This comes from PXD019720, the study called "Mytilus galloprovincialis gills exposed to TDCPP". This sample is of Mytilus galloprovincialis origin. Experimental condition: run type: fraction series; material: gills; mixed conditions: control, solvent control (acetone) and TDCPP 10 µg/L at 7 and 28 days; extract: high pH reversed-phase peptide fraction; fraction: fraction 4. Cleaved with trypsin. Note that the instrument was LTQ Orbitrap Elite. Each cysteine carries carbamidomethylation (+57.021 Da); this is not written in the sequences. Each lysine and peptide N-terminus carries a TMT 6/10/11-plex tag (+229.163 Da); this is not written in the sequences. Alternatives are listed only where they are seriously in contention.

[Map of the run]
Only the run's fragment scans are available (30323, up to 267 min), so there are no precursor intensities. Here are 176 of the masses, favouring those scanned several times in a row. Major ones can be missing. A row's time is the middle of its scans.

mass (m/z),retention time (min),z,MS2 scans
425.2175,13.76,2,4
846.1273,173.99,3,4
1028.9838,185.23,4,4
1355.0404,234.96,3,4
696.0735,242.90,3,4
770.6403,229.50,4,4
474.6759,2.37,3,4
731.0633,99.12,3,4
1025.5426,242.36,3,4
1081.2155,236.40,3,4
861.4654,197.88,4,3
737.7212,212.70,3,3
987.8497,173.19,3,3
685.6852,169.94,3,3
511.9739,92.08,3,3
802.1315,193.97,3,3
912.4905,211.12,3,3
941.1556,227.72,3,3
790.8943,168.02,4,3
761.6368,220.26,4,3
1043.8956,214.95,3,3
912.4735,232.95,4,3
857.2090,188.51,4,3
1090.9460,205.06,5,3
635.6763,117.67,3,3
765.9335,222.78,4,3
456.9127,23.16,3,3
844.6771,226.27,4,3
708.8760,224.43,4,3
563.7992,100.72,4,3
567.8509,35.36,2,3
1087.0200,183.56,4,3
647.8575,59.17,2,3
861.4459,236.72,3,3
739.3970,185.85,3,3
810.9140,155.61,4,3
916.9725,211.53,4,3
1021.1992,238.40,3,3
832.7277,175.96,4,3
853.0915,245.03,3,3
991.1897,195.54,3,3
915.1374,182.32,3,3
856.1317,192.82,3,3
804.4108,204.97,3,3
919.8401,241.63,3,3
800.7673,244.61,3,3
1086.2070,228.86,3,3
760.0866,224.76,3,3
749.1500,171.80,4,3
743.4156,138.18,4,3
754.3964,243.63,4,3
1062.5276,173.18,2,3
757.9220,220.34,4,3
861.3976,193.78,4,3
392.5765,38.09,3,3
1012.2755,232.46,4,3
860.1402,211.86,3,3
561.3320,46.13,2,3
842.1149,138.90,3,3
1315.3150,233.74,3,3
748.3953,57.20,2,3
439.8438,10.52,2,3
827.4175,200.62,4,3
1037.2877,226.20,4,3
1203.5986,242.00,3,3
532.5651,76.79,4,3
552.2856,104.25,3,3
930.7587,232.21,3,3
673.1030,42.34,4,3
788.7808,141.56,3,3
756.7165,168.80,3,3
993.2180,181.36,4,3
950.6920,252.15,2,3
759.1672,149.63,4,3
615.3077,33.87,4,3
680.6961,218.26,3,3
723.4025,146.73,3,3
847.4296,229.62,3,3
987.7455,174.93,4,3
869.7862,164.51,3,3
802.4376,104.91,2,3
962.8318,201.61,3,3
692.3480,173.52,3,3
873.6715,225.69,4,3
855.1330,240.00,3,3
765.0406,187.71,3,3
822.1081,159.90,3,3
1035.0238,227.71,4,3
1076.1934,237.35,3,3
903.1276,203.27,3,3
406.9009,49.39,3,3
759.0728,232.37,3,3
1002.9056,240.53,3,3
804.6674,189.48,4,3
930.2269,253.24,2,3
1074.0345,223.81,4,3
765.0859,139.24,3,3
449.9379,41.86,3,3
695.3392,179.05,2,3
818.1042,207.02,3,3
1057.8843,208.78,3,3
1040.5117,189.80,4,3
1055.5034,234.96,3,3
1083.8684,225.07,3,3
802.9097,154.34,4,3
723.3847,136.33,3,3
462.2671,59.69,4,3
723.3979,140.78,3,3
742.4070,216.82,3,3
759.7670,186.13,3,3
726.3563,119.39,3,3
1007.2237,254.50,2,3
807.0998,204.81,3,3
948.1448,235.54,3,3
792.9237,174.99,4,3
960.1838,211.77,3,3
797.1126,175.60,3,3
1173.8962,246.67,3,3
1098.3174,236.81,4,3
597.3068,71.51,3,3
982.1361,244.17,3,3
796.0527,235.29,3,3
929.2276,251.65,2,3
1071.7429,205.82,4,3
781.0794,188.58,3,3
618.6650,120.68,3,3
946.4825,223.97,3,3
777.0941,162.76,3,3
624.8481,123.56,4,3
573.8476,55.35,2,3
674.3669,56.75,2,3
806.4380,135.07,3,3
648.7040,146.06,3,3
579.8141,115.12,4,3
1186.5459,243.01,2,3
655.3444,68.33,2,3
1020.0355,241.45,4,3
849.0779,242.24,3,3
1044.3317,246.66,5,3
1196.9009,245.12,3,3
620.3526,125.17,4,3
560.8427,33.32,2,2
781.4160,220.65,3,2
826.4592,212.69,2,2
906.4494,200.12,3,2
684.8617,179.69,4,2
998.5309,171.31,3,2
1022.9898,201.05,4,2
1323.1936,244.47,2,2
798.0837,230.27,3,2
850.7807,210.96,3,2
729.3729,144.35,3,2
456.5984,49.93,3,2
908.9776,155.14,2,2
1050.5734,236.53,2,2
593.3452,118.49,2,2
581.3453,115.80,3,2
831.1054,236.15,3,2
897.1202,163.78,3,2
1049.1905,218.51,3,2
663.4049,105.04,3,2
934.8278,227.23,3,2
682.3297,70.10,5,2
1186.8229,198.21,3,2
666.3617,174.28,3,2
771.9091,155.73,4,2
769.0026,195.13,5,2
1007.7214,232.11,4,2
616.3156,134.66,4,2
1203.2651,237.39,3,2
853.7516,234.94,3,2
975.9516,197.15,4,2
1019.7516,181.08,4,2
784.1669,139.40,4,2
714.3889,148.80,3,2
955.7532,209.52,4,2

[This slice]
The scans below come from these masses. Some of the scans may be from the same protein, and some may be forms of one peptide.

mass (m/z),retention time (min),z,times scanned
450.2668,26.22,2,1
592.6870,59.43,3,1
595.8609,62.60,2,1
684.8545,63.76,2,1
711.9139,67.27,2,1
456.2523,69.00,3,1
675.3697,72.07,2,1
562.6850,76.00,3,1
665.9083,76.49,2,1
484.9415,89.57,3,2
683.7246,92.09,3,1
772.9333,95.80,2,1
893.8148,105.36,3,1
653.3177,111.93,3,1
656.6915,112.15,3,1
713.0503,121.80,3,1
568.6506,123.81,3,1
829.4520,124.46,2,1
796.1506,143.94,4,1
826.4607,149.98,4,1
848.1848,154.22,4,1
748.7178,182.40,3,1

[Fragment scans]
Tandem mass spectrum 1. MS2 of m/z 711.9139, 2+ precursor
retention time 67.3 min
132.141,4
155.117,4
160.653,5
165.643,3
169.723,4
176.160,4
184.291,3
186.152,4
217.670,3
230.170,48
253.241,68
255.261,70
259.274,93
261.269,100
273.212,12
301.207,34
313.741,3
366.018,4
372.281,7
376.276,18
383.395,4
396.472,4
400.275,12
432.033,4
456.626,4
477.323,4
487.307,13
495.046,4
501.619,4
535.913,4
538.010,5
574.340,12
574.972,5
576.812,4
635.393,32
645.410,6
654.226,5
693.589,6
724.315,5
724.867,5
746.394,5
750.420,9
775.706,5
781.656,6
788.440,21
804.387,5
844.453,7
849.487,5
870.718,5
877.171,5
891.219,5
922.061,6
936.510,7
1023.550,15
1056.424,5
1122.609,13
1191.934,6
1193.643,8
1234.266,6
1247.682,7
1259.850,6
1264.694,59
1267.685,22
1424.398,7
Peak annotations:
| m/z | ion |
|---|---|
| 376.276 | y1 +K |
| 477.323 | y2 +T |
| 635.393 | y4 +GT |
| 750.420 | y5 +D |
| 849.487 | y6 +V |
| 1023.550 | y8 +SS |
| 1122.609 | y9 +V |
| 301.207 | b1 +A |
| 400.275 | b2 +V |
| 487.307 | b3 +S |
| 574.340 | b4 +S |
| 788.440 | b6 +VD |
| 273.212 | a1 |
| 372.281 | a2 |
| 230.170 | whole tag |
Best match: AVSSVDGTTK
Confidence in the match: very strong, 99%
From: Uncharacterized protein (MGAL_10B076996, A0A8B6H1Z0)

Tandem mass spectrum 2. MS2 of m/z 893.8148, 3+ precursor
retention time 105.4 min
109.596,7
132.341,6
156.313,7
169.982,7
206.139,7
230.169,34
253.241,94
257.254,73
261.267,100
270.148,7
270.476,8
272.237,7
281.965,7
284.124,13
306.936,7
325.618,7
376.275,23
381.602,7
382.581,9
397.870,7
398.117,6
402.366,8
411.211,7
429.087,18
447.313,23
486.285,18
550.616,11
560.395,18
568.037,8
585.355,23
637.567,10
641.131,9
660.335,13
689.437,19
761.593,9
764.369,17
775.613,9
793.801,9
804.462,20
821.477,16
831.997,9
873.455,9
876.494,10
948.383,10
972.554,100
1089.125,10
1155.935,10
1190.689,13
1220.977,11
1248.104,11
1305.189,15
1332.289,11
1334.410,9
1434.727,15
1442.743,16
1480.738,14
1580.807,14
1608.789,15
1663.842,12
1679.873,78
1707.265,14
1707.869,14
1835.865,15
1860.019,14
Peak annotations:
| m/z | ion |
|---|---|
| 376.275 | y1 +K |
| 447.313 | y2 +A |
| 560.395 | y3 +L |
| 689.437 | y4 +E |
| 804.462 | y5 +D |
| 972.554 | y7 +PA |
| 1442.743 | y12 |
| 486.285 | b4 |
| 585.355 | b5 +V |
| 1480.738 | b15 |
| 1608.789 | b16 +Q |
| 1707.869 | b17 +V |
| 821.477 | b7-NH3 |
| 1580.807 | a16 |
| 1679.873 | a17 |
| 284.124 | int PAD |
| 230.169 | whole tag |
Best match: GGAAVPRPGMGGGEGQVPADELAK
Confidence in the match: strong, 90%
From: Aubergine (MGAL_10B073040, A0A8B6G8F3)

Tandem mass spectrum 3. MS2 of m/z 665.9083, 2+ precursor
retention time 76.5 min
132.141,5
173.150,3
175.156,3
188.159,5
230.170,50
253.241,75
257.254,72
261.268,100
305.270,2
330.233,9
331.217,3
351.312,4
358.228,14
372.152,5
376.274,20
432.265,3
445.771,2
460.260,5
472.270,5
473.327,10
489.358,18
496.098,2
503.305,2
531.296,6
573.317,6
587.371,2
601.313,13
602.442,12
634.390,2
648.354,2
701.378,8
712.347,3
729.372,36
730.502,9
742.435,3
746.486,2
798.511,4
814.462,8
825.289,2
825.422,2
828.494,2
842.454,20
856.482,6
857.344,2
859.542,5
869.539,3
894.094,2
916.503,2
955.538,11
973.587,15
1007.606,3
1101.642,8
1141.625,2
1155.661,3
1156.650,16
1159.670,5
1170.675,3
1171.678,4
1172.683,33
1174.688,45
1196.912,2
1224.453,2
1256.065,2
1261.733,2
Peak annotations:
| m/z | ion |
|---|---|
| 376.274 | y1 +K |
| 489.358 | y2 +L |
| 602.442 | y3 +I |
| 730.502 | y4 +Q |
| 859.542 | y5 +E |
| 973.587 | y6 +N |
| 358.228 | b1 +Q |
| 472.270 | b2 +N |
| 601.313 | b3 +E |
| 729.372 | b4 +Q |
| 842.454 | b5 +I |
| 955.538 | b6 +L |
| 712.347 | b4-NH3 |
| 825.422 | b5-NH3 |
| 330.233 | a1 |
| 573.317 | a3 |
| 701.378 | a4 |
| 814.462 | a5 |
| 372.152 | int NEQ |
| 230.170 | whole tag |
Best match: QNEQILK
Confidence in the match: very strong, 99%
From: Transporter (MGAL_10B083936, A0A8B6D558)

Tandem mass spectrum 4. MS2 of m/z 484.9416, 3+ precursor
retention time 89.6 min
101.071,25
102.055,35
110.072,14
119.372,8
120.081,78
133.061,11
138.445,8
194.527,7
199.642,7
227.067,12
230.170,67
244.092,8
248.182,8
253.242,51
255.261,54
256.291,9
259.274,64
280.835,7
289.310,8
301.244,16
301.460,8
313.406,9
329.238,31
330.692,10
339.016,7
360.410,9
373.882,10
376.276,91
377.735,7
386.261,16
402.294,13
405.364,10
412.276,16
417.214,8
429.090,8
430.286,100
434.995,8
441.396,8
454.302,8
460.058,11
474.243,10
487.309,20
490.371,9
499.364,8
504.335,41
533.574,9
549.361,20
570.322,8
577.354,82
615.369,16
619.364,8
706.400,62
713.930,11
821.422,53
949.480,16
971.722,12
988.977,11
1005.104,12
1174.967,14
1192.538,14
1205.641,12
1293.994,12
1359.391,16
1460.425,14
Peak annotations:
| m/z | ion |
|---|---|
| 376.276 | y1 +K |
| 504.335 | y2 +Q |
| 329.238 | b1 +V |
| 430.286 | b2 +T |
| 577.354 | b3 +F |
| 706.400 | b4 +E |
| 821.422 | b5 +D |
| 949.480 | b6 +Q |
| 487.309 | y2-NH3 |
| 615.369 | y3-NH3 |
| 412.276 | b2-H2O |
| 301.244 | a1 |
| 402.294 | a2 |
| 549.361 | a3 |
| 244.092 | int DQ |
| 101.071 | Q immonium |
| 102.055 | E immonium |
| 120.081 | F immonium |
| 230.170 | whole tag |
Best match: VTFEDQQK
Confidence in the match: very strong, 99%
From: Prefoldin subunit 4 (MGAL_10B009946, A0A8B6GKW9)

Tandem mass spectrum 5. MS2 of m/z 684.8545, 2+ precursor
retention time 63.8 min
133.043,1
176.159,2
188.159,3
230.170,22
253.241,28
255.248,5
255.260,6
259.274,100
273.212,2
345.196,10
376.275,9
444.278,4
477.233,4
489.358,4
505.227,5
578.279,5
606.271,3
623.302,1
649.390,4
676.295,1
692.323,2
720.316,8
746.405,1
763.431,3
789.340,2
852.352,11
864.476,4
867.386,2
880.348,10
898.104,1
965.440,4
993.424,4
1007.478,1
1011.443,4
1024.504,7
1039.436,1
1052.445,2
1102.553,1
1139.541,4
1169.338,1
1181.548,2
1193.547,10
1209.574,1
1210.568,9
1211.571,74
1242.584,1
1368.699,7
Peak annotations:
| m/z | ion |
|---|---|
| 376.275 | y1 +K |
| 489.358 | y2 +L |
| 649.390 | y3 +C |
| 763.431 | y4 +N |
| 864.476 | y5 +T |
| 1024.504 | y6 +C |
| 345.196 | b1 +D |
| 505.227 | b2 +C |
| 606.271 | b3 +T |
| 720.316 | b4 +N |
| 880.348 | b5 +C |
| 993.424 | b6 +L |
| 746.405 | y4-NH3 |
| 1007.478 | y6-NH3 |
| 477.233 | a2 |
| 578.279 | a3 |
| 692.323 | a4 |
| 852.352 | a5 |
| 965.440 | a6 |
| 1368.699 | p |
| 133.043 | C(cam) immonium |
| 230.170 | whole tag |
Best match: DCTNCLK
Confidence in the match: very strong, 99%
From: Tyrosine-protein kinase ephrin type A/B receptor-like domain-containing protein (MGAL_10B024072, A0A8B6FCM7)

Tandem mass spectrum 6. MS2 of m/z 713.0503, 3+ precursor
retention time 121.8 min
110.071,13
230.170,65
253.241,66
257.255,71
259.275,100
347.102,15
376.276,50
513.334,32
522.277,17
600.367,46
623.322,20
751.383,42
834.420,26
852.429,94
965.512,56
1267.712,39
Peak annotations:
| m/z | ion |
|---|---|
| 376.276 | y1 +K |
| 513.334 | y2 +H |
| 600.367 | y3 +S |
| 522.277 | b2 +YE |
| 623.322 | b3 +T |
| 751.383 | b4 +Q |
| 852.429 | b5 +T |
| 965.512 | b6 +L |
| 1267.712 | y9-H2O |
| 834.420 | b5-H2O |
| 347.102 | int CAD |
| 110.071 | H immonium |
| 230.170 | whole tag |
Best match: YETQTLLCADISHK
Confidence in the match: very strong, 99%
From: Aubergine (MGAL_10B073040, A0A8B6G8F3)

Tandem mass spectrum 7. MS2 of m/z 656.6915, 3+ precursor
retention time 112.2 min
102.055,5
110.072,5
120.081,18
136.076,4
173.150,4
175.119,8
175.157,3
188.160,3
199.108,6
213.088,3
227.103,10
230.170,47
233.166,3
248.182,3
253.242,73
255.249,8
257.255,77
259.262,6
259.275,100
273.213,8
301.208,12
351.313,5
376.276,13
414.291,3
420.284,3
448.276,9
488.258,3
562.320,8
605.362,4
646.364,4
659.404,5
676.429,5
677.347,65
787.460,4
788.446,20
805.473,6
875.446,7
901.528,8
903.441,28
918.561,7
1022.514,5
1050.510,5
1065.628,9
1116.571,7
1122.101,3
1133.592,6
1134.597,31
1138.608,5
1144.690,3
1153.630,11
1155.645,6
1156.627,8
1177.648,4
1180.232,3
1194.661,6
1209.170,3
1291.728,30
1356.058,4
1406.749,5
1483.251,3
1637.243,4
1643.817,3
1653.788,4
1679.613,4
Peak annotations:
| m/z | ion |
|---|---|
| 175.119 | y1 +R |
| 676.429 | y4 +SGK |
| 805.473 | y5 +E |
| 918.561 | y6 +I |
| 1065.628 | y7 +F |
| 1194.661 | y8 +E |
| 1291.728 | y9 +P |
| 646.364 | y9 2+ |
| 1406.749 | y10 +D |
| 301.208 | b1 +A |
| 448.276 | b2 +F |
| 562.320 | b3 +N |
| 677.347 | b4 +D |
| 903.441 | b6 +PE |
| 1050.510 | b7 +F |
| 659.404 | y4-NH3 |
| 787.460 | y5-H2O |
| 788.446 | y5-NH3 |
| 901.528 | y6-NH3 |
| 1177.648 | y8-NH3 |
| 273.213 | a1 |
| 420.284 | a2 |
| 875.446 | a6 |
| 1022.514 | a7 |
| 102.055 | E immonium |
| 120.081 | F immonium |
| 230.170 | whole tag |
Best match: AFNDPEFIESGKR
Confidence in the match: very strong, 99%
From: COX assembly mitochondrial protein 1 (MGAL_10B046940, A0A8B6HT46)

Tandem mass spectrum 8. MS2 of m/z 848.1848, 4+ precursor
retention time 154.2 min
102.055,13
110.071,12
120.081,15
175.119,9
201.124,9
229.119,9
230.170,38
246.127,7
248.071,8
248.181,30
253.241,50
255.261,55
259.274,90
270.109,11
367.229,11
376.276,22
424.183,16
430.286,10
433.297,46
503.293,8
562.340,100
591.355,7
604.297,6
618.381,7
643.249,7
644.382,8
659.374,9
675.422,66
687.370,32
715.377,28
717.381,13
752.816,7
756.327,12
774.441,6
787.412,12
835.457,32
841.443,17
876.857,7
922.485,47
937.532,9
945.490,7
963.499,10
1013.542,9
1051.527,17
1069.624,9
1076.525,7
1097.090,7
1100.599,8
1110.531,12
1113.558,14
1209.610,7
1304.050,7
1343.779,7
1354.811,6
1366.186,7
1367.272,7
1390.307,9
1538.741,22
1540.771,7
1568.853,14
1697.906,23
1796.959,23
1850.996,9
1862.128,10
Peak annotations: -
Best match: unknown

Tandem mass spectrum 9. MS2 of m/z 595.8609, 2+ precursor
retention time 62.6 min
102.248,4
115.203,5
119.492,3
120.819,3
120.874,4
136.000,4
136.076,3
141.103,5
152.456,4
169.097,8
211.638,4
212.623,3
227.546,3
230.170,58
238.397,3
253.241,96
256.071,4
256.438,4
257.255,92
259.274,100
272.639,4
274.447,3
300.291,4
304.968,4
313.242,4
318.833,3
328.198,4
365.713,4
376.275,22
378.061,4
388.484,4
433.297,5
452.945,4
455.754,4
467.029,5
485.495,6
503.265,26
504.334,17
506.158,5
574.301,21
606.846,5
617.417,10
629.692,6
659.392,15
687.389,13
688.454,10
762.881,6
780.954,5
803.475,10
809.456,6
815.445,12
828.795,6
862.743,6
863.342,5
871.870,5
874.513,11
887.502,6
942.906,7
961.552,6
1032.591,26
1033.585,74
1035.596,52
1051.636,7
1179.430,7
Peak annotations:
| m/z | ion |
|---|---|
| 376.275 | y1 +K |
| 504.334 | y2 +Q |
| 617.417 | y3 +I |
| 688.454 | y4 +A |
| 803.475 | y5 +D |
| 874.513 | y6 +A |
| 503.265 | b3 +SAD |
| 574.301 | b4 +A |
| 687.389 | b5 +I |
| 815.445 | b6 +Q |
| 659.392 | a5 |
| 230.170 | whole tag |
Best match: SADAIQK
Confidence in the match: strong, 90%
From: RIIa domain-containing protein (MGAL_10B092381B, A0A8B6BE54)

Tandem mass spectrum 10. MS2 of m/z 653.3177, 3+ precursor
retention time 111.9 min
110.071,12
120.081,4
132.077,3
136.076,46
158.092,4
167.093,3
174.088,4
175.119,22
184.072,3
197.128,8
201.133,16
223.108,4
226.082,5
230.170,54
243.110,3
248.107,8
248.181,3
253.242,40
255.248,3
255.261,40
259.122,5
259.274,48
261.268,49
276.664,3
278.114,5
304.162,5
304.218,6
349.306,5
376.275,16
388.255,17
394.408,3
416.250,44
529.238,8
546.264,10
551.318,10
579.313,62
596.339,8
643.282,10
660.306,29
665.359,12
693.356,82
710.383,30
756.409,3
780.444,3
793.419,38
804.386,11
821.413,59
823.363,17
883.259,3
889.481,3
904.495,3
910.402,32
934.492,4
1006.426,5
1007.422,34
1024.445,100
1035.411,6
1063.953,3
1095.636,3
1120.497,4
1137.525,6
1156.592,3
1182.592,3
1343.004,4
Peak annotations:
| m/z | ion |
|---|---|
| 175.119 | y1 +R |
| 304.162 | y2 +E |
| 546.264 | y4 +NQ |
| 660.306 | y5 +N |
| 823.363 | y6 +Y |
| 910.402 | y7 +S |
| 1024.445 | y8 +N |
| 1137.525 | y9 +I |
| 416.250 | b1 +W |
| 579.313 | b2 +Y |
| 693.356 | b3 +N |
| 821.413 | b4 +Q |
| 934.492 | b5 +I |
| 158.092 | y1-NH3 |
| 529.238 | y4-NH3 |
| 643.282 | y5-NH3 |
| 1006.426 | y8-H2O |
| 1007.422 | y8-NH3 |
| 1120.497 | y9-NH3 |
| 804.386 | b4-NH3 |
| 388.255 | a1 |
| 551.318 | a2 |
| 665.359 | a3 |
| 793.419 | a4 |
| 243.110 | int NQ |
| 278.114 | int YN |
| 136.076 | Y immonium |
| 230.170 | whole tag |
Best match: WYNQINSYNNQER
Confidence in the match: very strong, 99%
From: Elongation factor 1-beta (MGAL_10B089654, A0A8B6H785)

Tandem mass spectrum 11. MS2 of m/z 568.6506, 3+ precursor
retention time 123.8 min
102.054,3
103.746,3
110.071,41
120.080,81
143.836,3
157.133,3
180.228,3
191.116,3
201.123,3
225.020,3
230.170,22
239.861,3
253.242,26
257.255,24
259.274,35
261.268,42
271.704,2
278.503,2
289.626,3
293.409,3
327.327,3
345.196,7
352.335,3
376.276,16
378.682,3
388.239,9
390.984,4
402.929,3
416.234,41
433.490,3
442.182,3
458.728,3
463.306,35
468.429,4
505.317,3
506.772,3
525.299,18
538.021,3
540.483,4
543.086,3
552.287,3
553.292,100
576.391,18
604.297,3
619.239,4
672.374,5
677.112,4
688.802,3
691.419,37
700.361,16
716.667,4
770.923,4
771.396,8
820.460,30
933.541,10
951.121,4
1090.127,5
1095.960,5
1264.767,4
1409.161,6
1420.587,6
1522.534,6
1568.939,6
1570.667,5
Peak annotations:
| m/z | ion |
|---|---|
| 376.276 | y1 +K |
| 463.306 | y2 +S |
| 576.391 | y3 +L |
| 691.419 | y4 +D |
| 820.460 | y5 +E |
| 933.541 | y6 +L |
| 345.196 | b1 +D |
| 416.234 | b2 +A |
| 553.292 | b3 +H |
| 700.361 | b4 +F |
| 771.396 | b5 +A |
| 388.239 | a2 |
| 525.299 | a3 |
| 201.123 | int LS |
| 102.054 | E immonium |
| 110.071 | H immonium |
| 120.080 | F immonium |
| 230.170 | whole tag |
Best match: DAHFALEDLSK
Confidence in the match: very strong, 99%
From: Uroporphyrinogen decarboxylase (MGAL_10B079803, A0A8B6GKB3)

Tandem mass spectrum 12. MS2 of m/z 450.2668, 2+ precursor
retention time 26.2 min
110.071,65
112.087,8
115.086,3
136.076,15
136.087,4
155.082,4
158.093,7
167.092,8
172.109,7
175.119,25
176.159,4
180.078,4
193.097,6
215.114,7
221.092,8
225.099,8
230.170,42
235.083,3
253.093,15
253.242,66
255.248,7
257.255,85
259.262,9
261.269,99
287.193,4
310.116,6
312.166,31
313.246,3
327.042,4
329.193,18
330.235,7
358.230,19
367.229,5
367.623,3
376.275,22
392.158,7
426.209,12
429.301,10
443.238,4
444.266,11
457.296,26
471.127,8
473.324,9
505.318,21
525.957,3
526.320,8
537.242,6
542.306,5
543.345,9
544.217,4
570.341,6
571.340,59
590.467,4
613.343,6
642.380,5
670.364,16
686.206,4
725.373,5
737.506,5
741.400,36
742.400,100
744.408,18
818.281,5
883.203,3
Peak annotations:
| m/z | ion |
|---|---|
| 175.119 | y1 +R |
| 329.193 | y3 +PG |
| 443.238 | y4 +N |
| 542.306 | y5 +V |
| 613.343 | y6 +A |
| 287.193 | b1 +G |
| 358.230 | b2 +A |
| 457.296 | b3 +V |
| 571.340 | b4 +N |
| 158.093 | y1-NH3 |
| 215.114 | y2-NH3 |
| 312.166 | y3-NH3 |
| 426.209 | y4-NH3 |
| 330.235 | a2 |
| 429.301 | a3 |
| 543.345 | a4 |
| 112.087 | R-NH3 immonium |
| 230.170 | whole tag |
Best match: GAVNPGR
Confidence in the match: strong, 95%
From: FACT complex subunit SSRP1 (MGAL_10B054993, A0A8B6F551)

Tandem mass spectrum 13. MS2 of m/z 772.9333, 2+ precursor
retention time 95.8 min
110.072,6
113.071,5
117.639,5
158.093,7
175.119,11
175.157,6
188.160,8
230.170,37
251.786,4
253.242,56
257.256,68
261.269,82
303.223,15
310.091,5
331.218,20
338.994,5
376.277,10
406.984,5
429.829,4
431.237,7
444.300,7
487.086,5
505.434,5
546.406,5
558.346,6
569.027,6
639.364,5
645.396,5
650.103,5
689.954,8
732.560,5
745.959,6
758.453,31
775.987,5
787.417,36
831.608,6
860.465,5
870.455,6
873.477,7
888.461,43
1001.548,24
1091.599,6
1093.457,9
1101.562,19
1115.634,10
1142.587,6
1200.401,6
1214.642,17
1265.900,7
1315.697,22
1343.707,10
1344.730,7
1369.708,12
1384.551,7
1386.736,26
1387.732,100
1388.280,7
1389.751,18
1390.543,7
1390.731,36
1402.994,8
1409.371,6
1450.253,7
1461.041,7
Peak annotations:
| m/z | ion |
|---|---|
| 175.119 | y1 +R |
| 431.237 | y4 +ANA |
| 758.453 | y7 +TII |
| 873.477 | y8 +D |
| 1101.562 | y10 +NN |
| 1214.642 | y11 +L |
| 331.218 | b1 +T |
| 444.300 | b2 +L |
| 558.346 | b3 +N |
| 787.417 | b5 +ND |
| 888.461 | b6 +T |
| 1001.548 | b7 +I |
| 158.093 | y1-NH3 |
| 870.455 | b6-H2O |
| 303.223 | a1 |
| 860.465 | a6 |
| 230.170 | whole tag |
Best match: TLNNDTIIANAR
Confidence in the match: very strong, 99%
From: Glucosamine-6-phosphate isomerase (MGAL_10B021220, A0A8B6CYQ8)

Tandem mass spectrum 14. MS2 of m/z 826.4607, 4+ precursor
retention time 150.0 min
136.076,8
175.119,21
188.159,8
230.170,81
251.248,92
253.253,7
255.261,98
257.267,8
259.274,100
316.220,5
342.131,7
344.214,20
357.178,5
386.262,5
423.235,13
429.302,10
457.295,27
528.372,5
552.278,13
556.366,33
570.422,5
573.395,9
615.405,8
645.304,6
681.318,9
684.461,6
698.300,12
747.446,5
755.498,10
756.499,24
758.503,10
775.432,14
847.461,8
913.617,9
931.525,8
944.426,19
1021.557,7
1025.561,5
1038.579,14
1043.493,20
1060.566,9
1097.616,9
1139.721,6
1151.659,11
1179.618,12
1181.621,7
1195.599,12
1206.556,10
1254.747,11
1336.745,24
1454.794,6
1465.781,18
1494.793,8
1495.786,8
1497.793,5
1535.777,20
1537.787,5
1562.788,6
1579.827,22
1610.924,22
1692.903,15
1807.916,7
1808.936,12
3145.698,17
Peak annotations:
| m/z | ion |
|---|---|
| 175.119 | y1 +R |
| 423.235 | y3 +FT |
| 552.278 | y4 +E |
| 681.318 | y5 +E |
| 1038.579 | y6 +K |
| 1151.659 | y7 +L |
| 1336.745 | y9 +GQ |
| 1465.781 | y10 +E |
| 1579.827 | y11 +N |
| 1692.903 | y12 +L |
| 1807.916 | y13 +D |
| 1195.599 | y18 2+ |
| 344.214 | b1 +N |
| 457.295 | b2 +L |
| 556.366 | b3 +V |
| 913.617 | b4 +K |
| 1139.721 | b6 +PE |
| 1254.747 | b7 +D |
| 1610.924 | b10 +QLD |
| 1021.557 | y6-NH3 |
| 1562.788 | y11-NH3 |
| 316.220 | a1 |
| 429.302 | a2 |
| 528.372 | a3 |
| 342.131 | int PED |
| 357.178 | int DQL |
| 698.300 | int PEDQLD |
| 230.170 | whole tag |
Best match: NLVKPEDQLDLNEGQLKEEFTR
Confidence in the match: very strong, 99%
From: Dynein intermediate chain 1, axonemal (MGAL_10B006669, A0A8B6GJK9)

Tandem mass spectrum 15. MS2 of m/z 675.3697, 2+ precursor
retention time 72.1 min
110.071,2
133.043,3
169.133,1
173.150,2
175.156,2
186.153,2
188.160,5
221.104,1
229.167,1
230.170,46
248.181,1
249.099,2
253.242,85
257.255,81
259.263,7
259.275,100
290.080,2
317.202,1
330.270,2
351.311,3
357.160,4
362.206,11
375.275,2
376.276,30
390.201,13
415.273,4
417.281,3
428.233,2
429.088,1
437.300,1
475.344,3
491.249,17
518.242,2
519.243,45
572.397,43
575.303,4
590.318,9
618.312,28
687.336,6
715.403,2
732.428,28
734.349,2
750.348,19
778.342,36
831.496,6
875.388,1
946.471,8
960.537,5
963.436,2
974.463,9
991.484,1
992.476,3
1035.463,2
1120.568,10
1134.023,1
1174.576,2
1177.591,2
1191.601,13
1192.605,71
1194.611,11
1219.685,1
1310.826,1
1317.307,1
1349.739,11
Peak annotations:
| m/z | ion |
|---|---|
| 376.276 | y1 +K |
| 475.344 | y2 +V |
| 572.397 | y3 +P |
| 732.428 | y4 +C |
| 831.496 | y5 +V |
| 960.537 | y6 +E |
| 390.201 | b1 +C |
| 519.243 | b2 +E |
| 618.312 | b3 +V |
| 778.342 | b4 +C |
| 875.388 | b5 +P |
| 974.463 | b6 +V |
| 715.403 | y4-NH3 |
| 362.206 | a1 |
| 491.249 | a2 |
| 590.318 | a3 |
| 750.348 | a4 |
| 946.471 | a6 |
| 1349.739 | p |
| 357.160 | int VCP |
| 133.043 | C(cam) immonium |
| 230.170 | whole tag |
Best match: CEVCPVK
Confidence in the match: very strong, 99%
From: Tyrosine-protein kinase ephrin type A/B receptor-like domain-containing protein (MGAL_10B024072, A0A8B6FCM7)

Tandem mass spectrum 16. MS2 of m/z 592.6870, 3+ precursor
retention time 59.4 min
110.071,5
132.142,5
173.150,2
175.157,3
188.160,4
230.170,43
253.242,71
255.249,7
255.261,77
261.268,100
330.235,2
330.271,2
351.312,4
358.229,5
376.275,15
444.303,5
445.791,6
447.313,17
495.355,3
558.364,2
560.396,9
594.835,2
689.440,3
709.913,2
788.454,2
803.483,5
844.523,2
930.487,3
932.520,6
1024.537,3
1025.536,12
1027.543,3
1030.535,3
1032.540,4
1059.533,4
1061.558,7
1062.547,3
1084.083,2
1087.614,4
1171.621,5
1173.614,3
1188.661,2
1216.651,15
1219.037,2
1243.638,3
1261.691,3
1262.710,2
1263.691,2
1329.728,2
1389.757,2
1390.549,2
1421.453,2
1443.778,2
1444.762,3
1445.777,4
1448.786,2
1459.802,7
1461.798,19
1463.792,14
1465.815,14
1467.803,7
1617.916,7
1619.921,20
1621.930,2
Peak annotations:
| m/z | ion |
|---|---|
| 376.275 | y1 +K |
| 447.313 | y2 +A |
| 560.396 | y3 +I |
| 689.440 | y4 +E |
| 803.483 | y5 +N |
| 932.520 | y6 +E |
| 1061.558 | y7 +E |
| 709.913 | y8 2+ +K |
| 358.229 | b1 +Q |
| 844.523 | b3 +KE |
| 1087.614 | b5 +EN |
| 1216.651 | b6 +E |
| 1329.728 | b7 +I |
| 330.235 | a1 |
| 1188.661 | a6 |
| 230.170 | whole tag |
Best match: QKEENEIAK
Confidence in the match: very strong, 99%
From: Dynein intermediate chain 1, axonemal (MGAL_10B006669, A0A8B6GJK9)

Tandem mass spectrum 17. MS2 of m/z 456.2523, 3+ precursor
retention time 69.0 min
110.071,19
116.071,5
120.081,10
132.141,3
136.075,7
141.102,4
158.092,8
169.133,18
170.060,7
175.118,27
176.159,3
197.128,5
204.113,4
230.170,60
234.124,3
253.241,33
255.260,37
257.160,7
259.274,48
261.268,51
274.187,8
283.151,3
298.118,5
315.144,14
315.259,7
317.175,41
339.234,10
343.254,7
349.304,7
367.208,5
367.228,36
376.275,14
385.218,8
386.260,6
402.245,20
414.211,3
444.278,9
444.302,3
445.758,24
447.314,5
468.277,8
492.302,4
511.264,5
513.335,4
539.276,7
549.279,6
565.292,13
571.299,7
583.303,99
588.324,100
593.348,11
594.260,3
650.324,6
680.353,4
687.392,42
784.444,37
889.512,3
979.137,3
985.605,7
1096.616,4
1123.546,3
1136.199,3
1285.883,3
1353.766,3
Peak annotations:
| m/z | ion |
|---|---|
| 175.118 | y1 +R |
| 274.187 | y2 +V |
| 402.245 | y3 +Q |
| 588.324 | y4 +W |
| 687.392 | y5 +V |
| 784.444 | y6 +P |
| 367.228 | b1 +H |
| 468.277 | b2 +T |
| 583.303 | b3 +D |
| 680.353 | b4 +P |
| 158.092 | y1-NH3 |
| 257.160 | y2-NH3 |
| 385.218 | y3-NH3 |
| 571.299 | y4-NH3 |
| 565.292 | b3-H2O |
| 283.151 | b3-H2O 2+ |
| 339.234 | a1 |
| 169.133 | int PV-CO |
| 197.128 | int PV |
| 315.144 | int WQ |
| 414.211 | int VWQ |
| 511.264 | int PVWQ |
| 110.071 | H immonium |
| 230.170 | whole tag |
Best match: HTDPVWQVR
Confidence in the match: very strong, 99%
From: Dynein intermediate chain 1, axonemal (MGAL_10B006669, A0A8B6GJK9)

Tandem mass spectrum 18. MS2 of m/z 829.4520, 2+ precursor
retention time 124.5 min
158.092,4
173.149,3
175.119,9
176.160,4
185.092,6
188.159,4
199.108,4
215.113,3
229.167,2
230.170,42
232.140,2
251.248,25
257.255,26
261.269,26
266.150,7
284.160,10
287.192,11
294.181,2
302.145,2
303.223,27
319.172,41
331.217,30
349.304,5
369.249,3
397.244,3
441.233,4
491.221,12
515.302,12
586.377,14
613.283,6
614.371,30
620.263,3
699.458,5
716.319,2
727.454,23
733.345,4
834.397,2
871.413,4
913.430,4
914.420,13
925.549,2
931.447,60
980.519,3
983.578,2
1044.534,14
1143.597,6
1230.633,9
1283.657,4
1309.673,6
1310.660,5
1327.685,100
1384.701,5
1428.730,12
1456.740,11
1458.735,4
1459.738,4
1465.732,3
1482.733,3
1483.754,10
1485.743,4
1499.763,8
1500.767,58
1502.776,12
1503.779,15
Peak annotations:
| m/z | ion |
|---|---|
| 175.119 | y1 +R |
| 232.140 | y2 +G |
| 319.172 | y3 +S |
| 491.221 | y5 +GD |
| 620.263 | y6 +E |
| 733.345 | y7 +L |
| 834.397 | y8 +T |
| 931.447 | y9 +P |
| 1044.534 | y10 +I |
| 1143.597 | y11 +V |
| 1230.633 | y12 +S |
| 1327.685 | y13 +P |
| 331.217 | b1 +T |
| 515.302 | b3 +PS |
| 614.371 | b4 +V |
| 727.454 | b5 +I |
| 925.549 | b7 +PT |
| 158.092 | y1-NH3 |
| 215.113 | y2-NH3 |
| 302.145 | y3-NH3 |
| 716.319 | y7-NH3 |
| 913.430 | y9-H2O |
| 914.420 | y9-NH3 |
| 1309.673 | y13-H2O |
| 1310.660 | y13-NH3 |
| 303.223 | a1 |
| 586.377 | a4 |
| 699.458 | a5 |
| 185.092 | int PS |
| 199.108 | int PT |
| 266.150 | int PSV-H2O |
| 284.160 | int PSV |
| 397.244 | int PSVI |
| 441.233 | int PTLE |
| 613.283 | int PTLEGD |
| 230.170 | whole tag |
Best match: TPSVIPTLEGDSGR
Confidence in the match: very strong, 99%
From: RIIa domain-containing protein (MGAL_10B092381B, A0A8B6BE54)

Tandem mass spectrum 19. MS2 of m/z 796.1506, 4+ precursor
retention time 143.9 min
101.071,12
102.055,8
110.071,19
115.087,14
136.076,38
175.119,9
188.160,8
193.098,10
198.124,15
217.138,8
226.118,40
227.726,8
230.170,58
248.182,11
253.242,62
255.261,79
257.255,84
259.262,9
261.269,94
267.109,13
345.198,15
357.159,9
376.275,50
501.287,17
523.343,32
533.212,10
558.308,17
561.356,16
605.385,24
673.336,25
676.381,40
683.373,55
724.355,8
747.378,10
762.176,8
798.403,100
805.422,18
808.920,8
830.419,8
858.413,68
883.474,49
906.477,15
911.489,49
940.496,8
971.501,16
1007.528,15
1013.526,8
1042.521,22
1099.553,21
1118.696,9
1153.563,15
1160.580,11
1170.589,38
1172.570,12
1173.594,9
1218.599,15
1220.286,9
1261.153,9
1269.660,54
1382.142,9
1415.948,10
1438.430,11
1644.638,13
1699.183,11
Peak annotations:
| m/z | ion |
|---|---|
| 376.275 | y1 +K |
| 523.343 | y2 +F |
| 683.373 | y3 +C |
| 798.403 | y4 +D |
| 911.489 | y5 +I |
| 1042.521 | y6 +M |
| 345.198 | b1 +D |
| 501.287 | b3 +GV |
| 558.308 | b4 +G |
| 673.336 | b5 +D |
| 858.413 | b7 +GQ |
| 971.501 | b8 +L |
| 1099.553 | b9 +Q |
| 1170.589 | b10 +A |
| 1269.660 | b11 +V |
| 1153.563 | b10-NH3 |
| 830.419 | a7 |
| 357.159 | int PQM |
| 533.212 | int HEHE |
| 101.071 | Q immonium |
| 102.055 | E immonium |
| 110.071 | H immonium |
| 230.170 | whole tag |
Best match: DGVGDGQLQAVHEHEIPQMIDCFK
Confidence in the match: very strong, 99%
From: Aubergine (MGAL_10B073040, A0A8B6G8F3)

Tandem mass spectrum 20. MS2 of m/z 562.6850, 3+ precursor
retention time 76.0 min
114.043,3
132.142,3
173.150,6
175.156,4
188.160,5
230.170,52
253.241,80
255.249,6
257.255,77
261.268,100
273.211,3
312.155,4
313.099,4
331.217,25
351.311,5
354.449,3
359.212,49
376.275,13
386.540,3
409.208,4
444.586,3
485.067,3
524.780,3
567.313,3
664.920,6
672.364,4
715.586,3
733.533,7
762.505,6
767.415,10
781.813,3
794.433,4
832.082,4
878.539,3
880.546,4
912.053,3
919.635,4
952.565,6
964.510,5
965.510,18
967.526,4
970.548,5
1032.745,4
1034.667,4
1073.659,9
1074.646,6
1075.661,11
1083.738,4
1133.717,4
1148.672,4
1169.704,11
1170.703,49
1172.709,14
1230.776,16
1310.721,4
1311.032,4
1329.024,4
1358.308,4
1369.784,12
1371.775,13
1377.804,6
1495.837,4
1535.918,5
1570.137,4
Peak annotations:
| m/z | ion |
|---|---|
| 376.275 | y1 +K |
| 733.533 | y2 +K |
| 919.635 | y4 +SV |
| 1034.667 | y5 +D |
| 1133.717 | y6 +V |
| 1230.776 | y7 +P |
| 359.212 | b1 +E |
| 767.415 | b5 |
| 331.217 | a1 |
| 230.170 | whole tag |
Best match: EPPVDSVKK
Confidence in the match: very strong, 99%
From: Dynein intermediate chain 1, axonemal (MGAL_10B006669, A0A8B6GJK9)

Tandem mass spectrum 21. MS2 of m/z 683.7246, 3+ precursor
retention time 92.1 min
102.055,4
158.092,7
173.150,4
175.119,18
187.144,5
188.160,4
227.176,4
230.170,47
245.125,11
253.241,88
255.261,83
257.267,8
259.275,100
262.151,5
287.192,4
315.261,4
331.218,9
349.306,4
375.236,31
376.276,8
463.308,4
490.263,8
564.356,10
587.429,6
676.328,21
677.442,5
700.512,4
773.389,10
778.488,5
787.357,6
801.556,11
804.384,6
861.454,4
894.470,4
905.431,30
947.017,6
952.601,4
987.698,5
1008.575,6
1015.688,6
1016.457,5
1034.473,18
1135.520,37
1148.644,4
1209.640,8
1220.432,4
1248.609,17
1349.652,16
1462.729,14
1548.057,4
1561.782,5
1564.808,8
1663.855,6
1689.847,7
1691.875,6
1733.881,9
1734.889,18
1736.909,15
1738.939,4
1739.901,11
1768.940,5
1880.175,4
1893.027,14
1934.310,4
Peak annotations:
| m/z | ion |
|---|---|
| 175.119 | y1 +R |
| 262.151 | y2 +S |
| 375.236 | y3 +I |
| 490.263 | y4 +D |
| 676.328 | y6 +GE |
| 804.384 | y7 +Q |
| 905.431 | y8 +T |
| 1034.473 | y9 +E |
| 1135.520 | y10 +T |
| 1248.609 | y11 +I |
| 1349.652 | y12 +T |
| 1462.729 | y13 +L |
| 587.429 | b1 +K |
| 700.512 | b2 +L |
| 801.556 | b3 +T |
| 1015.688 | b5 +IT |
| 158.092 | y1-NH3 |
| 245.125 | y2-NH3 |
| 787.357 | y7-NH3 |
| 1016.457 | y9-H2O |
| 564.356 | b6-NH3 2+ |
| 987.698 | a5 |
| 102.055 | E immonium |
| 230.170 | whole tag |
Best match: KLTITETQGEDISR
Confidence in the match: very strong, 99%
From: Dynein intermediate chain 1, axonemal (MGAL_10B006669, A0A8B6GJK9)

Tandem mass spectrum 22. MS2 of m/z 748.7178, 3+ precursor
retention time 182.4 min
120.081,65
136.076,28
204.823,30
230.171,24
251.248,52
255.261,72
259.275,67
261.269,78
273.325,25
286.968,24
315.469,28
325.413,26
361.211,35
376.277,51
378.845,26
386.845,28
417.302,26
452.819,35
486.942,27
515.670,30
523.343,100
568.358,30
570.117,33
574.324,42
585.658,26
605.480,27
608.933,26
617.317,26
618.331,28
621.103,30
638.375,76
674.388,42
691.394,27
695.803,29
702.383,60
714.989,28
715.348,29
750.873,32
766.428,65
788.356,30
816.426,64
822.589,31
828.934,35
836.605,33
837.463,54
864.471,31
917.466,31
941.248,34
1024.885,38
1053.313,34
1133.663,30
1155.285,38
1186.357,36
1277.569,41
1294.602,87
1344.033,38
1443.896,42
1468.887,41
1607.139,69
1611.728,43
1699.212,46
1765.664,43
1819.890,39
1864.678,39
Peak annotations:
| m/z | ion |
|---|---|
| 376.277 | y1 +K |
| 523.343 | y2 +F |
| 638.375 | y3 +D |
| 766.428 | y4 +Q |
| 837.463 | y5 +A |
| 361.211 | b1 +M |
| 574.324 | b3 +VN |
| 702.383 | b4 +Q |
| 816.426 | b5 +N |
| 917.466 | b6 +T |
| 1294.602 | b9 +FDD |
| 1277.569 | b9-NH3 |
| 674.388 | a4 |
| 120.081 | F immonium |
| 230.171 | whole tag |
Best match: MVNQNTFDDIAQDFK
Confidence in the match: very strong, 99%
From: Dynein intermediate chain 1, axonemal (MGAL_10B006669, A0A8B6GJK9)

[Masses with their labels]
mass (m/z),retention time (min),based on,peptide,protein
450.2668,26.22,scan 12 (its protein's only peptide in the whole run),GAVNPGR,FACT complex subunit SSRP1 (A0A8B6F551) (rests on one peptide)
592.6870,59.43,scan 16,QKEENEIAK,"Dynein intermediate chain 1, axonemal (A0A8B6GJK9)"
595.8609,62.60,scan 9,SADAIQK,RIIa domain-containing protein (A0A8B6BE54)
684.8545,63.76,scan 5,DCTNCLK,Tyrosine-protein kinase ephrin type A/B receptor-like domain-containing protein (A0A8B6FCM7)
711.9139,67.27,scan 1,AVSSVDGTTK,Uncharacterized protein (A0A8B6H1Z0)
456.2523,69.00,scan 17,HTDPVWQVR,"Dynein intermediate chain 1, axonemal (A0A8B6GJK9)"
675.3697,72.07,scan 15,CEVCPVK,Tyrosine-protein kinase ephrin type A/B receptor-like domain-containing protein (A0A8B6FCM7)
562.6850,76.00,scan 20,EPPVDSVKK,"Dynein intermediate chain 1, axonemal (A0A8B6GJK9)"
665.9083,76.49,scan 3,QNEQILK,Transporter (A0A8B6D558)
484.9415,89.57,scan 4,VTFEDQQK,Prefoldin subunit 4 (A0A8B6GKW9)
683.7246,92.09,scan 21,KLTITETQGEDISR,"Dynein intermediate chain 1, axonemal (A0A8B6GJK9)"
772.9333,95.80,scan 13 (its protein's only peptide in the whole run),TLNNDTIIANAR,Glucosamine-6-phosphate isomerase (A0A8B6CYQ8) (rests on one peptide)
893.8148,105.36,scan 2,GGAAVPRPGMGGGEGQVPADELAK,Aubergine (A0A8B6G8F3)
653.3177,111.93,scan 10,WYNQINSYNNQER,Elongation factor 1-beta (A0A8B6H785)
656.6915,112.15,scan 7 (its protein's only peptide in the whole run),AFNDPEFIESGKR,COX assembly mitochondrial protein 1 (A0A8B6HT46) (rests on one peptide)
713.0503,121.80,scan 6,YETQTLLCADISHK,Aubergine (A0A8B6G8F3)
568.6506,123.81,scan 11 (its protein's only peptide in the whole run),DAHFALEDLSK,Uroporphyrinogen decarboxylase (A0A8B6GKB3) (rests on one peptide)
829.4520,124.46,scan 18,TPSVIPTLEGDSGR,RIIa domain-containing protein (A0A8B6BE54)
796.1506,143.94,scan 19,DGVGDGQLQAVHEHEIPQMIDCFK,Aubergine (A0A8B6G8F3)
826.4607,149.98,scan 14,NLVKPEDQLDLNEGQLKEEFTR,"Dynein intermediate chain 1, axonemal (A0A8B6GJK9)"
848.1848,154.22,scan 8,unlabelled,-
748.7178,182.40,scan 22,MVNQNTFDDIAQDFK,"Dynein intermediate chain 1, axonemal (A0A8B6GJK9)"

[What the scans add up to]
- Scans 2, 6 and 19: 3 peptides of Aubergine (MGAL_10B073040, A0A8B6G8F3). These scans cover residues 60-83, 269-282 and 770-793 of its 931 residues.
- Scans 5 and 15: 2 peptides of Tyrosine-protein kinase ephrin type A/B receptor-like domain-containing protein (MGAL_10B024072, A0A8B6FCM7). These scans cover residues 21-27 and 236-242 of its 377 residues.
- Scans 9 and 18: 2 peptides of RIIa domain-containing protein (MGAL_10B092381B, A0A8B6BE54). These scans cover residues 141-147 and 158-171 of its 877 residues.
- Scans 14, 16, 17, 20, 21 and 22: 6 peptides of Dynein intermediate chain 1, axonemal (MGAL_10B006669, A0A8B6GJK9). These scans cover residues 50-71, 261-274, 285-299, 425-433, 689-697 and 707-715 of its 715 residues.